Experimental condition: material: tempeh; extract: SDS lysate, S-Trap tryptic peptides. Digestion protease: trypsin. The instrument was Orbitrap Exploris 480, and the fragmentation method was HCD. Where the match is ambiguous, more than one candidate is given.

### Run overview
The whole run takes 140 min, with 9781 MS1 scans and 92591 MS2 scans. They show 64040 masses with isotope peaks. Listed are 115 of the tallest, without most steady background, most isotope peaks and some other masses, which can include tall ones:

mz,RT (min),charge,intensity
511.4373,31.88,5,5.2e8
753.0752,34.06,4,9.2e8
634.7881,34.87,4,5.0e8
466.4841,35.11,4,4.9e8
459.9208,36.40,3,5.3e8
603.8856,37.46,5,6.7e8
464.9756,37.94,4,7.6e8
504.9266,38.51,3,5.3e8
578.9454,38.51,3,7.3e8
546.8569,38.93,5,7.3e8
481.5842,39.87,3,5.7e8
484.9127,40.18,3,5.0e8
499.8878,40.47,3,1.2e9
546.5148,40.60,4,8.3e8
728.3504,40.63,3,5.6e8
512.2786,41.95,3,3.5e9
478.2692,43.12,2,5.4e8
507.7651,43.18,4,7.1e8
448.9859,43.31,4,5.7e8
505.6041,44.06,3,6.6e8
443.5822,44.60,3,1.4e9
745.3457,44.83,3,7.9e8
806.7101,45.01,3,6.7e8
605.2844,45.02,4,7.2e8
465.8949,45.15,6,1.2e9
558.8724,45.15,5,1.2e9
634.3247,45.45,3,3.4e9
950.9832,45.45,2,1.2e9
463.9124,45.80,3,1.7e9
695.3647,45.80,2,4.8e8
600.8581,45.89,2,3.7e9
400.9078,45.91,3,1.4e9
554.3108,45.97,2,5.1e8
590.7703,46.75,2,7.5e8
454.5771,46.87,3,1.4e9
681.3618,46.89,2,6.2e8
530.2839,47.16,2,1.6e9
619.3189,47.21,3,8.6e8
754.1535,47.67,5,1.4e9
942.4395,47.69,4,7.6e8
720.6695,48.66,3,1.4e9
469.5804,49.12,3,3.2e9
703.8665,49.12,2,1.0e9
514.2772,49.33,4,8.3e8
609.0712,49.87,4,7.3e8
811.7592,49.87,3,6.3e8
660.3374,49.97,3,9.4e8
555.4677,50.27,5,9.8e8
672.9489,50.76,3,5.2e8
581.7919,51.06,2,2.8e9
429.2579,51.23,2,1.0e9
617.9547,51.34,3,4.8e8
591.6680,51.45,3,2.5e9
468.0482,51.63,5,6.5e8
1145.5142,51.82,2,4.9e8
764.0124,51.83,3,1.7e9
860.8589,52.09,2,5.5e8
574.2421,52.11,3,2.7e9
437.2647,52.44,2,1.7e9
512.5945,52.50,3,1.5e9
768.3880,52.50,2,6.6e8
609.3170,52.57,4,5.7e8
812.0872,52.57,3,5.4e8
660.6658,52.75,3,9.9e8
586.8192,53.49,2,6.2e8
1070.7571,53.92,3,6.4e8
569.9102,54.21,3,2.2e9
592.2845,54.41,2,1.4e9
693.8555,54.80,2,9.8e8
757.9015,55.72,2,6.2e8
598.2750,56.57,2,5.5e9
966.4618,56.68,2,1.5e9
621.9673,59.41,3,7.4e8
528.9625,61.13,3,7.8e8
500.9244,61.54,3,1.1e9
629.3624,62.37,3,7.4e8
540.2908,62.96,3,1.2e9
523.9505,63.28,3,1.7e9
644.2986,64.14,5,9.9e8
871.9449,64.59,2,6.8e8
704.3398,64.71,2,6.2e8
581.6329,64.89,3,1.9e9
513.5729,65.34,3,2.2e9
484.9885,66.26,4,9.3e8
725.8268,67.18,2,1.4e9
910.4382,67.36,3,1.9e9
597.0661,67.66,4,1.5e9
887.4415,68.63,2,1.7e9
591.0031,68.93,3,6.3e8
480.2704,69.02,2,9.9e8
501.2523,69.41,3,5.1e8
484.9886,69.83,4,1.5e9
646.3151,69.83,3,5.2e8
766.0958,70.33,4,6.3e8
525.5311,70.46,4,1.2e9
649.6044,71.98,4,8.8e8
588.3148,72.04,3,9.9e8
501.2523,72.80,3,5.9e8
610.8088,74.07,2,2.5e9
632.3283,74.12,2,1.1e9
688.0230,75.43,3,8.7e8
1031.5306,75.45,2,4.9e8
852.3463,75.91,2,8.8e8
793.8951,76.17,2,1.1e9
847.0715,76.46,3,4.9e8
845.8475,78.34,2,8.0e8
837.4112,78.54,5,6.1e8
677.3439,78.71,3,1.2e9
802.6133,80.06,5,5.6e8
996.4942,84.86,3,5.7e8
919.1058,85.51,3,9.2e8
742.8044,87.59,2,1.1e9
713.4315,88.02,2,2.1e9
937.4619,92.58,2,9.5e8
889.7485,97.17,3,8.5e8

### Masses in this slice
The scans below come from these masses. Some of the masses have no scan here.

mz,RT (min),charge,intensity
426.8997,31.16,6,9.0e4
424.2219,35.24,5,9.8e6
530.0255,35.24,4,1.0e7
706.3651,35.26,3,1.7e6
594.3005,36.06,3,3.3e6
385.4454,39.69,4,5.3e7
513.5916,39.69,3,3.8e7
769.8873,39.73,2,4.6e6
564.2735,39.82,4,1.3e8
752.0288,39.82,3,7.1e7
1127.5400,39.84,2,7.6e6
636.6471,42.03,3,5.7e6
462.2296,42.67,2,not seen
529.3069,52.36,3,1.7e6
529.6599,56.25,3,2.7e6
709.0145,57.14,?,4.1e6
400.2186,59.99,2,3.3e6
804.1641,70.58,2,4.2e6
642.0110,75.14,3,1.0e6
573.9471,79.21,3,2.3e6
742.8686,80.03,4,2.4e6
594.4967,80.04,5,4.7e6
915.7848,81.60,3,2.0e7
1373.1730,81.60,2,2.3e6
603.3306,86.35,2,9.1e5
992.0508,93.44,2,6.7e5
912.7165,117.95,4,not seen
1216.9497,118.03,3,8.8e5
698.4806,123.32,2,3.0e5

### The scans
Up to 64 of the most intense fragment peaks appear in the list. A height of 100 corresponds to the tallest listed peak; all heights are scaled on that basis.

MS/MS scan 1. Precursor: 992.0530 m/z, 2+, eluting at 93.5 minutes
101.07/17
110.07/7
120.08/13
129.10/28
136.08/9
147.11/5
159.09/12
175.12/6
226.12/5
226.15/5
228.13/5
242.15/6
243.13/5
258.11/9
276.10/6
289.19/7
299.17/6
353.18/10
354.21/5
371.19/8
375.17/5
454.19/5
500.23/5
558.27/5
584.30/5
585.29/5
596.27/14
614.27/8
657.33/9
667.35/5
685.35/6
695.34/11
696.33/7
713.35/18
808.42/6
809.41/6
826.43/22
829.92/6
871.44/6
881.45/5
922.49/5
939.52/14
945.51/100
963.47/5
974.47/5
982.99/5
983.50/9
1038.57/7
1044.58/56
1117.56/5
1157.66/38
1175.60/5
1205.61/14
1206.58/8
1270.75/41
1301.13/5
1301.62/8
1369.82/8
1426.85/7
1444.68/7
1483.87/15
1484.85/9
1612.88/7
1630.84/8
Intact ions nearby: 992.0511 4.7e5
Peak labels:
ion	m/z
y9	945.51
y10	1044.58
y12	1270.75
y11	1157.66
y1-H2O	129.10
b8	826.43
b7	713.35
Imm-Q	101.07
y15	1483.87
b9	939.52
b6-H2O	596.27
Imm-F	120.08
b7-H2O	695.34
b3-H2O	353.18
int. PQNFAV	657.33
int. QE	258.11
b3	371.19
b6	614.27
y13	1369.82
b7-NH3	696.33
y14	1426.85
b10	1038.57
y3	289.19
b8-H2O	808.42
a7	685.35
int. LQ	242.15
b8-NH3	809.41
b9-NH3	922.49
int. PQ	226.12
b2	243.13
b4	500.23
y1	147.11
int. PQNFA	558.27
Likeliest peptide: ELQEGGVLIVPQNFAVAAK
ID confidence: almost certain

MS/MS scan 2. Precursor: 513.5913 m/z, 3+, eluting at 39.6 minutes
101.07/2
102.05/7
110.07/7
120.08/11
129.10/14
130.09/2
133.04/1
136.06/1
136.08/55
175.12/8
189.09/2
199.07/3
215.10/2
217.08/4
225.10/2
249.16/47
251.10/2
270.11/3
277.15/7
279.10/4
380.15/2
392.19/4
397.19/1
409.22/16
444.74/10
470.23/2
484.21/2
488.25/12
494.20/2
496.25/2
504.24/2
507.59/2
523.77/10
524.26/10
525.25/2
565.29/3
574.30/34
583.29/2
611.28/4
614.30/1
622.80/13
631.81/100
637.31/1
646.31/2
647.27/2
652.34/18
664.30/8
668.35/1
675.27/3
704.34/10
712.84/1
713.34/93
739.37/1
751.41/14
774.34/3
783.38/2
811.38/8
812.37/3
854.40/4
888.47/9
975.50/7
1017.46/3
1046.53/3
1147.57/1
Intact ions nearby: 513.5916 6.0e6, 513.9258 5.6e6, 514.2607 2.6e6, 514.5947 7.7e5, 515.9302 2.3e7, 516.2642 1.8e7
Peak labels:
ion	m/z
y11 2+	631.81
y12 2+	713.34
Imm-Y	136.08
a2	249.16
y10 2+	574.30
y5	652.34
y3	409.22
y6	751.41
y11-H2O 2+	622.80
y8 2+	488.25
y9 2+	523.77
y7 2+	444.74
y12-H2O 2+	704.34
y7	888.47
y1	175.12
b2	277.15
y8	975.50
Imm-H	110.07
int. YD	279.10
int. DT	217.08
y10-H2O 2+	565.29
y9	1046.53
int. DT-H2O	199.07
int. SH	225.10
int. YDT	380.15
int. YD-CO	251.10
int. DT-CO	189.09
p-H2O 3+	507.59
y10	1147.57
int. TASH	397.19
Likeliest peptide: IYDTASHVKDYAR
ID confidence: almost certain

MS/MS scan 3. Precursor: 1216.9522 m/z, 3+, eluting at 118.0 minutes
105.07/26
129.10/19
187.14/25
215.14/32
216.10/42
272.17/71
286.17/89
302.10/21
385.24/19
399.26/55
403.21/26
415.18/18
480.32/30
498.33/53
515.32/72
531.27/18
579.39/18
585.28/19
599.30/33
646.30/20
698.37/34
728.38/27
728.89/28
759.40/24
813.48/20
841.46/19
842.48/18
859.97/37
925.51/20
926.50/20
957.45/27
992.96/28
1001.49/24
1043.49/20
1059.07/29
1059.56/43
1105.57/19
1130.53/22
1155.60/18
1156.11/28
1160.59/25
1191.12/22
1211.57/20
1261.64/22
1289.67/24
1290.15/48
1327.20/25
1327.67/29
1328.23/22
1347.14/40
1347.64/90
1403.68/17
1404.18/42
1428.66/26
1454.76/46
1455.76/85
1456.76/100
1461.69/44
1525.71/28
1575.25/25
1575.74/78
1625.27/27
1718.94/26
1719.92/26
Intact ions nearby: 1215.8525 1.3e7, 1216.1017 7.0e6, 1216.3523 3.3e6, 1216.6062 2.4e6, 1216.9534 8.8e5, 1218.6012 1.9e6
Peak labels:
ion	m/z
y25 2+	1347.64
b3	286.17
y29 2+	1575.74
y5	515.32
b4	399.26
b5	498.33
y24 2+	1290.15
y27 2+	1461.69
y19 2+	1059.56
y26 2+	1404.18
b2	215.14
b5-H2O	480.32
y30 2+	1625.27
y15	1719.92
y21 2+	1160.59
a2	187.14
y23 2+	1261.64
b8	841.46
y1-H2O	129.10
b6-H2O	579.39
int. MPW	415.18
Likeliest peptide: TLALVVEDIDGSDSDGPIMPWTHWVVAN(+0.98)IPATVK as its M+1 isotope
ID confidence: more likely than not
Other possibilities: TLALVVEDIDGSDSDGPIMPWTHWVVANIPATVK as its M+2 isotope [less likely]
Either deamidation, or the instrument picked a heavier isotope.

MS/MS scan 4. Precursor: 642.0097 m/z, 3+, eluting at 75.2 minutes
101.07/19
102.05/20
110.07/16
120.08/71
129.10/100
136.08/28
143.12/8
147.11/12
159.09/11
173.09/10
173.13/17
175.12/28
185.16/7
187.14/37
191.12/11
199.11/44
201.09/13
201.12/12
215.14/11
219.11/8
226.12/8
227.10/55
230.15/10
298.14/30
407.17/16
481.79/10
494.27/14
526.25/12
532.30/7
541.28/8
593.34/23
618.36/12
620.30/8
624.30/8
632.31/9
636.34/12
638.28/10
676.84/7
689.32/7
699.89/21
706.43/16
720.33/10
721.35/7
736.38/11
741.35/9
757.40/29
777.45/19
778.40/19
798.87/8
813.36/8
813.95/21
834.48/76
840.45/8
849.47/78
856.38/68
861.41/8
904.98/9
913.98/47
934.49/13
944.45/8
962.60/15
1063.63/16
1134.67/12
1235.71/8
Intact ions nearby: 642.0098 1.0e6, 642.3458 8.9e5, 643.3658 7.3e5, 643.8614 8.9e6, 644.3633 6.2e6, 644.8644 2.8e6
Peak labels:
ion	m/z
y16 2+	849.47
y8	834.48
Imm-F	120.08
b2	227.10
y17 2+	913.98
a2	199.11
b3	298.14
y14 2+	757.40
y1	175.12
Imm-Y	136.08
y5	593.34
y13 2+	699.89
y15 2+	813.95
Imm-E	102.05
y6	706.43
y10	1063.63
y4	494.27
int. EA	201.09
b5	526.25
y11	1134.67
y12 2+	618.36
p-NH3 3+	636.34
int. AF-CO	191.12
int. TA	173.09
int. TK	230.15
y9 2+	481.79
y17-H2O 2+	904.98
y12	1235.71
b8	861.41
int. AF	219.11
y16-H2O 2+	840.45
b6	689.32
Likeliest peptide: PEALDYTATKGAIVAFTR
ID confidence: almost certain

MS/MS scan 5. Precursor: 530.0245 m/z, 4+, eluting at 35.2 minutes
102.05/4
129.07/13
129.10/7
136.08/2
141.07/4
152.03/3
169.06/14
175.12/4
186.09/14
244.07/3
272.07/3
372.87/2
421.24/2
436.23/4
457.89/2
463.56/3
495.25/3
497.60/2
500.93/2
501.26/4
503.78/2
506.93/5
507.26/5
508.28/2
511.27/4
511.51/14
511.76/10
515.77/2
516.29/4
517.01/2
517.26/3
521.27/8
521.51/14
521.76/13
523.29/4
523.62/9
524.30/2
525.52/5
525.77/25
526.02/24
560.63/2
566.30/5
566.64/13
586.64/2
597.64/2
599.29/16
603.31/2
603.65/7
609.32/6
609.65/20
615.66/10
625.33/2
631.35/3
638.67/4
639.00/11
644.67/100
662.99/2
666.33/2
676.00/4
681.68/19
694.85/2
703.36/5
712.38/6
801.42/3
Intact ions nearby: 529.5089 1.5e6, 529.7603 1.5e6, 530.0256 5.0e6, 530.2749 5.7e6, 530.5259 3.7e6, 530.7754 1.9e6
Peak labels:
ion	m/z
y15 3+	644.67
p-NH3 4+	525.77
p-NH3 4+ isotope	526.02
y4	599.29
b2	186.09
b2-NH3	169.06
y14 3+	615.66
y5	712.38
p-H2O 4+	525.52
b13 3+ isotope	507.26
b12 2+	703.36
b13 3+	506.93
y3	436.23
y1	175.12
y12 2+	801.42
y9 2+	631.35
b12-NH3 2+	694.85
y16 4+	515.77
Imm-Y	136.08
y9 3+	421.24
Likeliest peptide: GQSSRPQDRHQKIYNFR
ID confidence: almost certain

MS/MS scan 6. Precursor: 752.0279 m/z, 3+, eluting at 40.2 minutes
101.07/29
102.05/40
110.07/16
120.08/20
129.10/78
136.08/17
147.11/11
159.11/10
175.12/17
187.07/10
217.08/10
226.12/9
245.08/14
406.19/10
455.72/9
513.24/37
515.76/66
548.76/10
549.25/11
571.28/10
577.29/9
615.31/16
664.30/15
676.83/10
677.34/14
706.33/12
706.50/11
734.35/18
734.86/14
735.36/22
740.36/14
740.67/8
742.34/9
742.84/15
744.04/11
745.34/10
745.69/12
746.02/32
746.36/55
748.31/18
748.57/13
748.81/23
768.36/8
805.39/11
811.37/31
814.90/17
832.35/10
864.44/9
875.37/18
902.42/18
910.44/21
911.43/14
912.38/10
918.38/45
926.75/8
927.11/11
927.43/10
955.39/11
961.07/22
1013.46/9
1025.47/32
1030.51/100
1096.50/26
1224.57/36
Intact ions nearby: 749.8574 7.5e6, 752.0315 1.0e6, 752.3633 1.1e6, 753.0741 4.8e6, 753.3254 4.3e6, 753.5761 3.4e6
Peak labels:
ion	m/z
y9	1030.51
y1-H2O	129.10
y9 2+	515.76
p-NH3 3+	746.36
Imm-E	102.05
b8 2+	513.24
b10	1224.57
b8	1025.47
p-H2O 3+	746.02
b6	811.37
a1	101.07
b9	1096.50
b7	910.44
Imm-F	120.08
Imm-Y	136.08
y11 2+	615.31
b5	664.30
int. PQQKEE	740.36
y6	677.34
y7	805.39
y5	549.25
y1	147.11
int. ES	217.08
b6 2+	406.19
int. DA	187.07
y10-NH3 2+	571.28
b9 2+	548.76
int. QP	226.12
b7 2+	455.72
Likeliest peptide: QRESYFVDAQPQQKEEGSK
ID confidence: almost certain

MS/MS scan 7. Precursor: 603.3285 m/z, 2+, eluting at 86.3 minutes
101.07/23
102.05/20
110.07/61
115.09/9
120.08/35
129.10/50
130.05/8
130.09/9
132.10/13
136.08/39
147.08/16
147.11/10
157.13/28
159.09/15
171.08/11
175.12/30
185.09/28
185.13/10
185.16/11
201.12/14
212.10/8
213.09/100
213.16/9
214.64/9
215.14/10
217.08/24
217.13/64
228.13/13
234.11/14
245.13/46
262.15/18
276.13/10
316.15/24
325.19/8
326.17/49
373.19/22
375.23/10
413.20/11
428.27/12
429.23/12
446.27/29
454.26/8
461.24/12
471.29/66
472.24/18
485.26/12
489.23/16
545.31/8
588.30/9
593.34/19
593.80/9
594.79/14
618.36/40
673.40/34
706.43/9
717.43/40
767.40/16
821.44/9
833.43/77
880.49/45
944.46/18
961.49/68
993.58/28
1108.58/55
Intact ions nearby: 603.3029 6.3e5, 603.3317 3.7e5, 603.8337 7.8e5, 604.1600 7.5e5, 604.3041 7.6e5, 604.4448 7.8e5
Peak labels:
ion	m/z
b2	213.09
y4	471.29
y1-H2O	129.10
b3	326.17
y7	880.49
y5	618.36
y6	717.43
Imm-Y	136.08
Imm-F	120.08
a2	185.09
y8	993.58
b4	489.23
a4	461.24
y1	147.11
b5	588.30
y1-NH3	130.09
int. PNL	325.19
Likeliest peptide: PDLYVFPNLK
ID confidence: almost certain

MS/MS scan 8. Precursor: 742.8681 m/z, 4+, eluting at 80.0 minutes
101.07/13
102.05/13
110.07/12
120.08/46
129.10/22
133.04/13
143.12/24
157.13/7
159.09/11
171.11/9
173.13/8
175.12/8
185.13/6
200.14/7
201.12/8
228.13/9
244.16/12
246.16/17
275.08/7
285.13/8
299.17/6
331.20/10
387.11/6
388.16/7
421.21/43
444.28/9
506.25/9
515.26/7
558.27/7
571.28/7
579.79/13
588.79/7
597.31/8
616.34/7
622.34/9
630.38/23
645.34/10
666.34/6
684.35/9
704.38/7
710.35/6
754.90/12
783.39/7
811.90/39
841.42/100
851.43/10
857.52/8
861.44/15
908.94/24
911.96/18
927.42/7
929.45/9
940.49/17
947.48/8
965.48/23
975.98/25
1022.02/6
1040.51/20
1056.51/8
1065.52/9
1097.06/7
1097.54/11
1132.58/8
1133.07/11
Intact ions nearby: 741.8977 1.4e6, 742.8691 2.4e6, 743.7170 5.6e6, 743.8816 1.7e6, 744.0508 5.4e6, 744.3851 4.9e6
Peak labels:
ion	m/z
Imm-F	120.08
y14 2+	811.90
y18 2+	975.98
a2	143.12
y19 2+	1040.51
y16 2+	911.96
y2	246.16
y15 2+	861.44
Imm-E	102.05
Imm-C(cam)	133.04
Imm-H	110.07
b2	171.11
y17 2+	947.48
y1	175.12
y21 2+	1132.58
int. C(+57.02)NL	388.16
y20 2+	1097.06
y13 2+	783.39
y8	927.42
b5	558.27
Likeliest peptide: AVC(+57.02)NLFALEGATVGFTYVKGHEDKDAR
ID confidence: almost certain

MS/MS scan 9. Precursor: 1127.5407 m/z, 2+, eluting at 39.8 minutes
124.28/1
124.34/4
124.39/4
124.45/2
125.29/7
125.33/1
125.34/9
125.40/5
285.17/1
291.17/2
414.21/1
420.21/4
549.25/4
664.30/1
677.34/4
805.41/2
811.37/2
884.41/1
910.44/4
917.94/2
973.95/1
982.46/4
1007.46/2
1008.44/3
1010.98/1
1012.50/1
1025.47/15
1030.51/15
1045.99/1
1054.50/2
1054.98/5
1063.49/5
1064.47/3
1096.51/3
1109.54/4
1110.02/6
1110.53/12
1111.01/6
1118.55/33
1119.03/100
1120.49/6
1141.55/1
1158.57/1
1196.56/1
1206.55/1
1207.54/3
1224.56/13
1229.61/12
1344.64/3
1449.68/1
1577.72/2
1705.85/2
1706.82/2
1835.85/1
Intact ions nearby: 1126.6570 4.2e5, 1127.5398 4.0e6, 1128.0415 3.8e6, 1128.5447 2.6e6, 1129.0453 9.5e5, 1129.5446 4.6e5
Same neutral mass as scan 6, in a different charge state and at about the same time. Shared peaks include that scan's b7, b8, b9, b10, y5, y6, y7 and y9.
Peak labels:
ion	m/z
p-NH3 2+	1119.03
y9	1030.51
b8	1025.47
b10	1224.56
y11	1229.61
y18-NH3 2+	1054.98
y5	549.25
b16 2+	982.46
y4	420.21
y6	677.34
b7	910.44
b10-NH3	1207.54
b8-NH3	1008.44
y12	1344.64
b9	1096.51
y3	291.17
b8-H2O	1007.46
y7	805.41
b13	1577.72
b6	811.37
b15 2+	917.94
b16-NH3 2+	973.95
b12	1449.68
a10	1196.56
y9-H2O	1012.50
b5	664.30
b10-H2O	1206.55
y10-NH3	1141.55
b17 2+	1010.98
y10	1158.57
b2	285.17
b3	414.21
Likeliest peptide: QRESYFVDAQPQQKEEGSK
ID confidence: almost certain

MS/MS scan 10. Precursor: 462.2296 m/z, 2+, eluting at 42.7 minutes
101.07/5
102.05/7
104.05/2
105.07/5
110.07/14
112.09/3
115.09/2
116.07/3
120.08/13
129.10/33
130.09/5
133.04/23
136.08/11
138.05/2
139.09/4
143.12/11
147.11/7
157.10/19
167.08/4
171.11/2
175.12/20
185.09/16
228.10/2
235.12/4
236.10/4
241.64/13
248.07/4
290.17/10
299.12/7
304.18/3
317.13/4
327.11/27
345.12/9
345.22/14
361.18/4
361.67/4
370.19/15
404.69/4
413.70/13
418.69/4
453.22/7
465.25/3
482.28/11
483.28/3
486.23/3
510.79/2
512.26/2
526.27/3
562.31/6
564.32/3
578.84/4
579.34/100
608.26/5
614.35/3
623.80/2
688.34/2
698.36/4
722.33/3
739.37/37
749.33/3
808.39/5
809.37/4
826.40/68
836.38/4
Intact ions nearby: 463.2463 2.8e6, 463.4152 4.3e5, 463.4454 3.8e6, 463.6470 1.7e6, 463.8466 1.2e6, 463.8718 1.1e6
Peak labels:
ion	m/z
y5	579.34
y7	826.40
y6	739.37
b3-H2O	327.11
Imm-C(cam)	133.04
y1	175.12
a2	157.10
b2	185.09
y6 2+	370.19
Imm-H	110.07
y3	345.22
y7 2+	413.70
y4 2+	241.64
y4	482.28
int. GI-CO	143.12
y5 2+	290.17
b3	345.12
p-H2O 2+	453.22
y5-NH3	562.31
y7-H2O	808.39
y6-NH3 2+	361.67
y7-NH3	809.37
b2-H2O	167.08
int. SC(+57.02)	248.07
a3	317.13
y7-H2O 2+	404.69
int. PH	235.12
y6-NH3	722.33
Imm-R-NH3	112.09
y4-NH3	465.25
b7	749.33
int. GI	171.11
Likeliest peptide: PSC(+57.02)PHGIR
ID confidence: almost certain

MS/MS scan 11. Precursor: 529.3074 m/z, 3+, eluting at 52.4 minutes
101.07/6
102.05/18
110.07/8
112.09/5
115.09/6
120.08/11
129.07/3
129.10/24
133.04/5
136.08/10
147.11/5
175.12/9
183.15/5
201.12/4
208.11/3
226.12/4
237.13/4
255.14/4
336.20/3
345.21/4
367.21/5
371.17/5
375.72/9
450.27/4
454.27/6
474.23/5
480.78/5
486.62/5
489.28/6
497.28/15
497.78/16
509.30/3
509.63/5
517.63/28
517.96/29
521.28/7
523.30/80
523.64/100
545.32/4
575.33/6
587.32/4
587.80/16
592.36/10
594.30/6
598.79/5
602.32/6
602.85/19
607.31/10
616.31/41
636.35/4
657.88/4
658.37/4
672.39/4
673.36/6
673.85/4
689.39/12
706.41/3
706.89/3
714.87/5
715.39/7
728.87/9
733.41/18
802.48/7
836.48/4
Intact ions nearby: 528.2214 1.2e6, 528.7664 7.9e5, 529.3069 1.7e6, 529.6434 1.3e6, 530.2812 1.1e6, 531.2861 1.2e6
Peak labels:
ion	m/z
p-NH3 3+	523.64
p-H2O 3+	523.30
y10 2+	602.85
y6-NH3	733.41
y8 2+	497.78
y4	497.28
Imm-F	120.08
b5	592.36
y1	175.12
y6 2+	375.72
y11 3+	454.27
a1	101.07
b5-NH3	575.33
y6-NH3 2+	367.21
y12 3+	486.62
Imm-R-NH3	112.09
b11 2+ isotope	658.37
b2	226.12
b6-NH3	672.39
b7	836.48
b9 2+	545.32
y2-NH3	255.14
b11 2+	657.88
b6 2+	345.21
b12 2+	706.41
b2-H2O	208.11
b6-H2O 2+	336.20
Likeliest peptide: QPRPIPFPRPQPR
ID confidence: almost certain

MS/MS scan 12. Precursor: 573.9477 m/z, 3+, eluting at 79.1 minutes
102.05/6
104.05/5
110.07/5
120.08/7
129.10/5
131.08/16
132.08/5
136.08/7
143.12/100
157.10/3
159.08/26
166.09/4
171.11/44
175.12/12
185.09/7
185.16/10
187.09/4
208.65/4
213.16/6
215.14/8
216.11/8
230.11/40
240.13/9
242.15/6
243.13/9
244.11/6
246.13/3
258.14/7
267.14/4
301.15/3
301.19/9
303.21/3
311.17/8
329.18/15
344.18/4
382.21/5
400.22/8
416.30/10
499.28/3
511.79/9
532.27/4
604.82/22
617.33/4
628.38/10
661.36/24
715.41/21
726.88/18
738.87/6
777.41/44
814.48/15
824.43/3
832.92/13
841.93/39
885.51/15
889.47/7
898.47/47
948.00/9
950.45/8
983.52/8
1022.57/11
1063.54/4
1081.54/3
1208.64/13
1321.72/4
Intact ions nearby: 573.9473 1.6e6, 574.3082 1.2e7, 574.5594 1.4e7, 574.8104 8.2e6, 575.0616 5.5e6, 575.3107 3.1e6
Peak labels:
ion	m/z
y1	175.12
a2	216.11
y8	950.45
b2	244.11
Imm-E	102.05
y13 2+	738.87
Imm-M	104.05
y11 2+	617.33
y9 2+	532.27
y9	1063.54
y2	303.21
Likeliest peptide: GWDQGLLGMC(+57.02)LGEKR
ID confidence: highly likely
Probable second peptide in the scan: AVSAAVLETMIGEHAVSPDLKR, 4+, precursor 574.31. Ions: b2 171.11, b3 258.14, b4 329.18, b5 400.22, y3 416.30, b6 499.28, y5 628.38, y6 715.41, y7 814.48, y8 885.51, y9 1022.57, y11 1208.64, y12 1321.72

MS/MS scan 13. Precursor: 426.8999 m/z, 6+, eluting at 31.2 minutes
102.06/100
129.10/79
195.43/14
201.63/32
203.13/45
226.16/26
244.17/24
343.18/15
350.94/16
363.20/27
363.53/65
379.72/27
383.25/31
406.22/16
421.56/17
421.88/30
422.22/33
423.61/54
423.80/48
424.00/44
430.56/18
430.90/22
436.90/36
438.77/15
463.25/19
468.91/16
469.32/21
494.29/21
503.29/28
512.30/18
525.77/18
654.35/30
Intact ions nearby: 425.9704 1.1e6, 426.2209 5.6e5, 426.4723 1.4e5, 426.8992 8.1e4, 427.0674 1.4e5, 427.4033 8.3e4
Peak labels:
ion	m/z
Imm-E	102.06
y1-H2O	129.10
y7 2+	383.25
b12 2+	654.35
y9-H2O 2+	503.29
y2-H2O	226.16
y2	244.17
y4	469.32
y9 2+	512.30
y8-H2O 2+	438.77
Likeliest peptide: KAAKPEPKQEAEPEEEAPKPKPK
ID confidence: about even

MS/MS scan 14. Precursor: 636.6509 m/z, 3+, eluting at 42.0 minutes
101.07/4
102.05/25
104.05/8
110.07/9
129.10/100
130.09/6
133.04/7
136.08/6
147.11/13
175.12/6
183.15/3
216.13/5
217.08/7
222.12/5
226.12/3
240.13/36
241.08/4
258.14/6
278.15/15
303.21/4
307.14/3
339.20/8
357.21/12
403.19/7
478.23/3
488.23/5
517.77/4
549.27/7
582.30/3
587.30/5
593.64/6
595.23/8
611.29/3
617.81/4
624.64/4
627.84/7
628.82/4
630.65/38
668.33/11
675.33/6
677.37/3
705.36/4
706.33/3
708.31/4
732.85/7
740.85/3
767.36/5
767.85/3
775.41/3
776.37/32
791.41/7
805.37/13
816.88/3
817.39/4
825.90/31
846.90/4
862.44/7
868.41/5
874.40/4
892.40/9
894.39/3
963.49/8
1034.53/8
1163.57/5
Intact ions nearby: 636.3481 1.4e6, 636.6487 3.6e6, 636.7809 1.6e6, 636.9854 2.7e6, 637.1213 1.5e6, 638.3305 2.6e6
Peak labels:
ion	m/z
y1-H2O	129.10
p-H2O 3+	630.65
b2-H2O	240.13
y15 2+	776.37
y16 2+	825.90
a1	102.05
y2	278.15
y1	147.11
b3	357.21
y13 2+	668.33
Imm-M	104.05
y9	963.49
b3-H2O	339.20
y10	1034.53
y14 2+	732.85
y8	862.44
y7	791.41
y5	549.27
int. SE	217.08
b2	258.14
y17 3+	593.64
y1-NH3	130.09
y15-H2O 2+	767.36
y11	1163.57
y16-NH3 2+	817.39
y12 2+	617.81
y10 2+	517.77
y11 2+	582.30
y15-NH3 2+	767.85
y6	677.37
y4	478.23
Likeliest peptide: EKVSETAEATANKAAEMK
ID confidence: almost certain

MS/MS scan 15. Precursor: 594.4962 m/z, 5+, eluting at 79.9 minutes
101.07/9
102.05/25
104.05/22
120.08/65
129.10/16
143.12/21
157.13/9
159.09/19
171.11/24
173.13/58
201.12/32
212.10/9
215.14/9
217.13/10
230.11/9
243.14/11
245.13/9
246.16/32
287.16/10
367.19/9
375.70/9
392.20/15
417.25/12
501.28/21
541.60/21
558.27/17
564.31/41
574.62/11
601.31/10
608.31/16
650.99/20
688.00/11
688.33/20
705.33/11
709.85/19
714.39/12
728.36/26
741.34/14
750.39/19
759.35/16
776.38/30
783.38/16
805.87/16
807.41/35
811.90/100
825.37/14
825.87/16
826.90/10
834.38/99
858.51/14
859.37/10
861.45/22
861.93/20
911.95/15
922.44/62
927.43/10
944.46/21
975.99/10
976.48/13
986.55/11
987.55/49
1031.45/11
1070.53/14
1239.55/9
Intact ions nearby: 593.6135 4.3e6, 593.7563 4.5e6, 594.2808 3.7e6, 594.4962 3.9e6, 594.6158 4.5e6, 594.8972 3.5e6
Same neutral mass as scan 8, at another charge and at about the same time. Shared peaks include that scan's b2, b5, y2, y8, y13 2+, y14 2+, y16 2+ and y18 2+.
Peak labels:
ion	m/z
y14 2+	811.90
Imm-F	120.08
y2	246.16
b7	776.38
Imm-E	102.05
b2	171.11
a2	143.12
y14 3+	541.60
y18 3+	650.99
y12 2+	709.85
b5	558.27
y16 3+	608.31
b7-NH3	759.35
y13 2+	783.38
y16 2+	911.95
y18 2+ isotope	976.48
y15 3+	574.62
b6	705.33
y8	927.43
y18 2+	975.99
int. GAT	230.11
int. GAT-H2O	212.10
Likeliest peptide: AVC(+57.02)NLFALEGATVGFTYVKGHEDKDAR
ID confidence: highly likely

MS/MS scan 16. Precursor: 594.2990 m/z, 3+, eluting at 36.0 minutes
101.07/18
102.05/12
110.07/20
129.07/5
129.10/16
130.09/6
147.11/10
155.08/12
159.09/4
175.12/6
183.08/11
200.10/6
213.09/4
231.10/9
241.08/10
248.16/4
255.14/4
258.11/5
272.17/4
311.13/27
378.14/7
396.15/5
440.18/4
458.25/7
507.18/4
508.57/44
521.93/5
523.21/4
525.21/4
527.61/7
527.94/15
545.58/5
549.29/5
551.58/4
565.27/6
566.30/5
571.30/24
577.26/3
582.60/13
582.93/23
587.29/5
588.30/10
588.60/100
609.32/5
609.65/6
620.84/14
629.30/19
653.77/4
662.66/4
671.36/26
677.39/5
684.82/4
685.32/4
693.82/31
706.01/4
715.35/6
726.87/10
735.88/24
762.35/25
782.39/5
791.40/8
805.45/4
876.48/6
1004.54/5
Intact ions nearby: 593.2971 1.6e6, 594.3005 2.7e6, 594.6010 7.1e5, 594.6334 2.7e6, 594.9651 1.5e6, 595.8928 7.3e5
Peak labels:
ion	m/z
b3	311.13
y12 2+	671.36
y10 2+	571.30
y13 2+	735.88
Imm-H	110.07
Imm-Q	101.07
y1-H2O	129.10
y11 2+	620.84
Imm-E	102.05
a2	155.08
b2	183.08
p-H2O 3+	588.30
y1	147.11
y13-H2O 2+	726.87
y14-NH3 2+	791.40
y1-NH3	130.09
y8	876.48
y5	549.29
y6	677.39
y9	1004.54
b4	440.18
y2	248.16
y7	805.45
Likeliest peptide: (-17.03)-QAQETVHQAQKETATK
ID confidence: almost certain

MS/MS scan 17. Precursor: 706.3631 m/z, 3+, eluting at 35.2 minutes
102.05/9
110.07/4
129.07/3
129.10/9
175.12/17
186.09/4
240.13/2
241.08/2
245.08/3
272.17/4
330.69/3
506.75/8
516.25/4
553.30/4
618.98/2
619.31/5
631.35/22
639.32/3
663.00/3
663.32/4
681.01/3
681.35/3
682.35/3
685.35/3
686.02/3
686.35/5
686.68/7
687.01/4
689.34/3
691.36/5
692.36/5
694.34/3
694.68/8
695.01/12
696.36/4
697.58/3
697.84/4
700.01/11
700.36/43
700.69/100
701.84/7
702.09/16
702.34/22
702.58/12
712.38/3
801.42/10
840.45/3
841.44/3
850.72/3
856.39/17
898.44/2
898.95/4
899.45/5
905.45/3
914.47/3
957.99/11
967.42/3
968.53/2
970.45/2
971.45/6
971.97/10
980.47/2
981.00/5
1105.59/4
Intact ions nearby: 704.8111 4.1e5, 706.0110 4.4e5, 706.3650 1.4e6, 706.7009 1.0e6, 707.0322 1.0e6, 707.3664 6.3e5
The same neutral mass as scan 5, in a different charge state and at about the same time. The peaks in common include that scan's b2, y1, y5, y9 2+ and y12 2+.
Peak labels:
ion	m/z
p-NH3 3+	700.69
p-H2O 3+	700.36
y9 2+	631.35
y1	175.12
b8	856.39
y15-NH3 2+	957.99
y12 2+	801.42
b16 2+	971.97
b9 2+	506.75
b15 2+ 2nd isotope	899.45
y8	1105.59
b5	516.25
y8 2+	553.30
Imm-H	110.07
b15 2+ isotope	898.95
b2	186.09
b11 2+	639.32
y14-NH3 2+	914.47
b12-H2O 2+	694.34
b14 2+	841.44
y5	712.38
b15 2+	898.44
y7	968.53
Likeliest peptide: GQSSRPQDRHQKIYNFR
ID confidence: almost certain

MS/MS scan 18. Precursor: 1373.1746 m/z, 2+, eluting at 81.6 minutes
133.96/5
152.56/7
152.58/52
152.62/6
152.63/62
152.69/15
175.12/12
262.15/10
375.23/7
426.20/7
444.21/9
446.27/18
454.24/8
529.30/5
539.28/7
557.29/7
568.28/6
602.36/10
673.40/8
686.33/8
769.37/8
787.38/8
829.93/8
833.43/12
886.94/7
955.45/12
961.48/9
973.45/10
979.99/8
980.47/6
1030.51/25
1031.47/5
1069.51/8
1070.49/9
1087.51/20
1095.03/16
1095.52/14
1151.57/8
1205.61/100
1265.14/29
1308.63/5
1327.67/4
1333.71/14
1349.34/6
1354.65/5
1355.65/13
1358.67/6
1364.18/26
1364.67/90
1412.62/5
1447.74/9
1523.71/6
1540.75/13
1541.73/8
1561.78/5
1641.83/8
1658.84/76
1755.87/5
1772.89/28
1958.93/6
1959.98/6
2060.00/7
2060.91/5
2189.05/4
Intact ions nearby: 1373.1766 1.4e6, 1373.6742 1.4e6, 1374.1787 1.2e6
Peak labels:
ion	m/z
y11	1205.61
p-NH3 2+	1364.67
y15	1658.84
y23 2+	1265.14
y16	1772.89
p-H2O 2+	1364.18
y18 2+	1030.51
b10	1087.51
y4	446.27
y19 2+	1095.03
y12	1333.71
b14	1540.75
b9-H2O	955.45
y1	175.12
y8	833.43
y6	602.36
y2	262.15
b9	973.45
b5	444.21
b10-NH3	1070.49
y9	961.48
y13	1447.74
int. PNNK	454.24
y20 2+	1151.57
y7	673.40
y17 2+	979.99
y15-NH3	1641.83
b10-H2O	1069.51
b7	686.33
b8	787.38
y15 2+	829.93
b8-H2O	769.37
y16 2+	886.94
b5-H2O	426.20
y3	375.23
b6	557.29
y18	2060.00
b6-H2O	539.28
y17	1958.93
b14-NH3	1523.71
y14	1561.78
y16-NH3	1755.87
a6	529.30
b13	1412.62
y19	2189.05
Likeliest peptide: SEGGLIETWNPNNKPFQC(+57.02)AGVALSR
ID confidence: almost certain

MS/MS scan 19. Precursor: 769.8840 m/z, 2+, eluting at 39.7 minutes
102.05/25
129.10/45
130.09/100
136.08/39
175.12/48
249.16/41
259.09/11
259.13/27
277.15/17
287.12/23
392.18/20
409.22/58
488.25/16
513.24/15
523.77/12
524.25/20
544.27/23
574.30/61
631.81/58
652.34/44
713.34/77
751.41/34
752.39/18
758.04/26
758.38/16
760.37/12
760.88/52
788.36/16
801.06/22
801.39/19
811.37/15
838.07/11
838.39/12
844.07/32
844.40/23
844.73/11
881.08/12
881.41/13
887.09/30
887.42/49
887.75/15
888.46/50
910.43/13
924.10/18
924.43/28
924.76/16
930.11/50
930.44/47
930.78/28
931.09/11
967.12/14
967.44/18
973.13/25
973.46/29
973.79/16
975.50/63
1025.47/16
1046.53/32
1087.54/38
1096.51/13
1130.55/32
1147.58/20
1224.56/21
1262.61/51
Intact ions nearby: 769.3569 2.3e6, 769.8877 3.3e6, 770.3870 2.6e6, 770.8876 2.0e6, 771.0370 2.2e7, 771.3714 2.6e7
Same neutral mass as scan 2, in a different charge state and at about the same time. Recurring here: that scan's y8, y8 2+, y9, y9 2+, y10, y10 2+, y11 2+ and y12 2+.
Peak labels:
ion	m/z
y12 2+	713.34
y8	975.50
y10 2+	574.30
y3	409.22
y11 2+	631.81
p-H2O 2+	760.88
y11	1262.61
y7	888.46
b8	887.42
y1	175.12
y5	652.34
a2	249.16
Imm-Y	136.08
y6	751.41
b10	1130.55
y9	1046.53
y4	524.25
b3	392.18
y10	1147.58
b2	277.15
y8 2+	488.25
b7	788.36
y9 2+	523.77
Likeliest peptide: IYDTASHVKDYAR
ID confidence: almost certain

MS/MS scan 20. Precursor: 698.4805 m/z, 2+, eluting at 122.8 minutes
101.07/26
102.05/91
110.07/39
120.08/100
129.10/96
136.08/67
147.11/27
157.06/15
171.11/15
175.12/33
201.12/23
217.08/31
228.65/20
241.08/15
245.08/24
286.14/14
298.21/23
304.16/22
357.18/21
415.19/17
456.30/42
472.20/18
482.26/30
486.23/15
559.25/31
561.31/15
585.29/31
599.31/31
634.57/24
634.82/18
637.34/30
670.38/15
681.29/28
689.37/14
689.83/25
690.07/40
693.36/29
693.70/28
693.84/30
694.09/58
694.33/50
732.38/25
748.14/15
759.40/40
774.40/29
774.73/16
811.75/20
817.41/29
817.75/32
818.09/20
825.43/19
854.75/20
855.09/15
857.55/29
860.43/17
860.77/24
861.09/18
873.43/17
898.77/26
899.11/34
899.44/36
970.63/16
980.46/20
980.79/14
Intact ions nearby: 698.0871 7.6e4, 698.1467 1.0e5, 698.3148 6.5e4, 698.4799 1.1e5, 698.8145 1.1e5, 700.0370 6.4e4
Peak labels: none made
Likeliest peptide: unidentified

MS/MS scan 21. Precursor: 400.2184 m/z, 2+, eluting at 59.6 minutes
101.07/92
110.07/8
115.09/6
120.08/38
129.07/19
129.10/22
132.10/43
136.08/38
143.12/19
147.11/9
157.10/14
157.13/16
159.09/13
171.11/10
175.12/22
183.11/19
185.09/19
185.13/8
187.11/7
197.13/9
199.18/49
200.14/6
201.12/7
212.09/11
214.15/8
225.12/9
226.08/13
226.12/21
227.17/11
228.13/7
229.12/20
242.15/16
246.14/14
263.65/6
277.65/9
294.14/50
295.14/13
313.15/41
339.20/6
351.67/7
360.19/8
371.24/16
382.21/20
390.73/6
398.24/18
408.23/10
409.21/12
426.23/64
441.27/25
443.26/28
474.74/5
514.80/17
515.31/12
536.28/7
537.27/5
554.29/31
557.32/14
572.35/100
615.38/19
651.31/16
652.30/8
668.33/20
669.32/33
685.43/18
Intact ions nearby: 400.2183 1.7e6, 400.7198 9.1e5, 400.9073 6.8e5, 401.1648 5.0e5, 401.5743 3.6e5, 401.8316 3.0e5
Peak labels:
ion	m/z
Imm-Q	101.07
b4	426.23
y1	132.10
b3	313.15
b5	554.29
b6	668.33
y2-NH3	229.12
b2	185.09
a4	398.24
b6-NH3	651.31
y2	246.14
a2	157.10
b3-H2O	295.14
b4-NH3	409.21
b4-H2O	408.23
y2-H2O	228.13
b5-H2O	536.28
int. PQL	339.20
b5-NH3	537.27
Likeliest peptide: SPQLQNL
ID confidence: highly likely

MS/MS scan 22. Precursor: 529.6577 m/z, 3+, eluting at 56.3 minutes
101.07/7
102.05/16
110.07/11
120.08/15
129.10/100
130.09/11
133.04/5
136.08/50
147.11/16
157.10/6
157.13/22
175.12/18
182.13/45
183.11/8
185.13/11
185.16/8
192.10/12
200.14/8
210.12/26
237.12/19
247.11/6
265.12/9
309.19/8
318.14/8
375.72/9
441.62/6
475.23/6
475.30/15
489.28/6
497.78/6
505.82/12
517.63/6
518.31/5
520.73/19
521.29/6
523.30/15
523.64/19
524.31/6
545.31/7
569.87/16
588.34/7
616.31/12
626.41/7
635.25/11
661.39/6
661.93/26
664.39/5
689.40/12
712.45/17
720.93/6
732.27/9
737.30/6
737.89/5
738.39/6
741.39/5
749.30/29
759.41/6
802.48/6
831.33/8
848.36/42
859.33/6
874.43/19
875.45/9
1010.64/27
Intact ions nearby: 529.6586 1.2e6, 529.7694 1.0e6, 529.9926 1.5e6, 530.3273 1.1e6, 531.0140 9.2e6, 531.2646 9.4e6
Peak labels:
ion	m/z
y1-H2O	129.10
Imm-Y	136.08
y9	1010.64
y12 2+	661.93
a2	237.12
y13 2+	712.45
y1	147.11
y10 2+	569.87
y13 3+	475.30
y9 2+	505.82
y1-NH3	130.09
b2	265.12
b3-H2O	318.14
y11 2+	626.41
y12 3+	441.62
b2-H2O	247.11
b13 2+	720.93
b12 2+	664.39
Likeliest peptide: YTAIKPLGDRVLIK
ID confidence: almost certain

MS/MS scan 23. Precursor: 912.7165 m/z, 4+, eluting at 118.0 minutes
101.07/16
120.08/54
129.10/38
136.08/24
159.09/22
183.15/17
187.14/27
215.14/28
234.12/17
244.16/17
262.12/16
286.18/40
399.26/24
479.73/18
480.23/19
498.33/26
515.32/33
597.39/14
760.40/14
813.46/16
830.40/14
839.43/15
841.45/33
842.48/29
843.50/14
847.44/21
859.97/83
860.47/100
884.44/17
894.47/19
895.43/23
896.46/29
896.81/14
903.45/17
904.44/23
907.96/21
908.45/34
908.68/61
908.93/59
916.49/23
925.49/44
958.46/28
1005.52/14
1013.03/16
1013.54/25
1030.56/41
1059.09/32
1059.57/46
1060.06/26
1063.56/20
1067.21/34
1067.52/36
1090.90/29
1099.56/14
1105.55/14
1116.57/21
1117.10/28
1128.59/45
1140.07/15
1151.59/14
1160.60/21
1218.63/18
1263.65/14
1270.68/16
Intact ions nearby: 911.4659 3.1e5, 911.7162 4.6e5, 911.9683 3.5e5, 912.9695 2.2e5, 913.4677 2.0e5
Peak labels:
ion	m/z
y15 2+ isotope	860.47
y15 2+	859.97
y16 2+	925.49
y18 2+	1030.56
b3	286.18
y1-H2O	129.10
y5	515.32
b8	841.45
y19 2+	1059.09
b2	215.14
a2	187.14
b5	498.33
b4	399.26
y16-H2O 2+	916.49
Imm-W	159.09
p-H2O 4+	907.96
y20 2+	1116.57
a8	813.46
y21-NH3 2+	1151.59
b6	597.39
Likeliest peptide: TLALVVEDIDGSDSDGPIMPWTHWVVANIPATVK as its M+1 isotope
ID confidence: highly likely

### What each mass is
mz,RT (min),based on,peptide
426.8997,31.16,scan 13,KAAKPEPKQEAEPEEEAPKPKPK (uncertain)
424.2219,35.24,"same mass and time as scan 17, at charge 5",GQSSRPQDRHQKIYNFR
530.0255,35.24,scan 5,GQSSRPQDRHQKIYNFR
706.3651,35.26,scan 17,GQSSRPQDRHQKIYNFR
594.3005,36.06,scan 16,(-17.03)-QAQETVHQAQKETATK
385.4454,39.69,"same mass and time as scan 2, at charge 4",IYDTASHVKDYAR
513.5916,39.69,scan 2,IYDTASHVKDYAR
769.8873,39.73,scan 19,IYDTASHVKDYAR
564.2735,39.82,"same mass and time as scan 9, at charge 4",QRESYFVDAQPQQKEEGSK
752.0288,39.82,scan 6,QRESYFVDAQPQQKEEGSK
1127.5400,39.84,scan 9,QRESYFVDAQPQQKEEGSK
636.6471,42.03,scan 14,EKVSETAEATANKAAEMK
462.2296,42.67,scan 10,PSC(+57.02)PHGIR
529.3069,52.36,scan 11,QPRPIPFPRPQPR
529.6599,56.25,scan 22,YTAIKPLGDRVLIK
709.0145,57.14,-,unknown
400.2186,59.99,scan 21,SPQLQNL
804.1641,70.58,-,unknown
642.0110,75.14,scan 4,PEALDYTATKGAIVAFTR
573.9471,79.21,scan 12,GWDQGLLGMC(+57.02)LGEKR
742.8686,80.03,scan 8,AVC(+57.02)NLFALEGATVGFTYVKGHEDKDAR
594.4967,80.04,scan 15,AVC(+57.02)NLFALEGATVGFTYVKGHEDKDAR
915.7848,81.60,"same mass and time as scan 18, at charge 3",SEGGLIETWNPNNKPFQC(+57.02)AGVALSR
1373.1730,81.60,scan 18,SEGGLIETWNPNNKPFQC(+57.02)AGVALSR
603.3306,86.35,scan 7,PDLYVFPNLK
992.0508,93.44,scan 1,ELQEGGVLIVPQNFAVAAK
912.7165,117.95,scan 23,TLALVVEDIDGSDSDGPIMPWTHWVVANIPATVK as its M+1 isotope
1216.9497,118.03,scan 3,TLALVVEDIDGSDSDGPIMPWTHWVVAN(+0.98)IPATVK as its M+1 isotope (uncertain)
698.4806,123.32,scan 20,unknown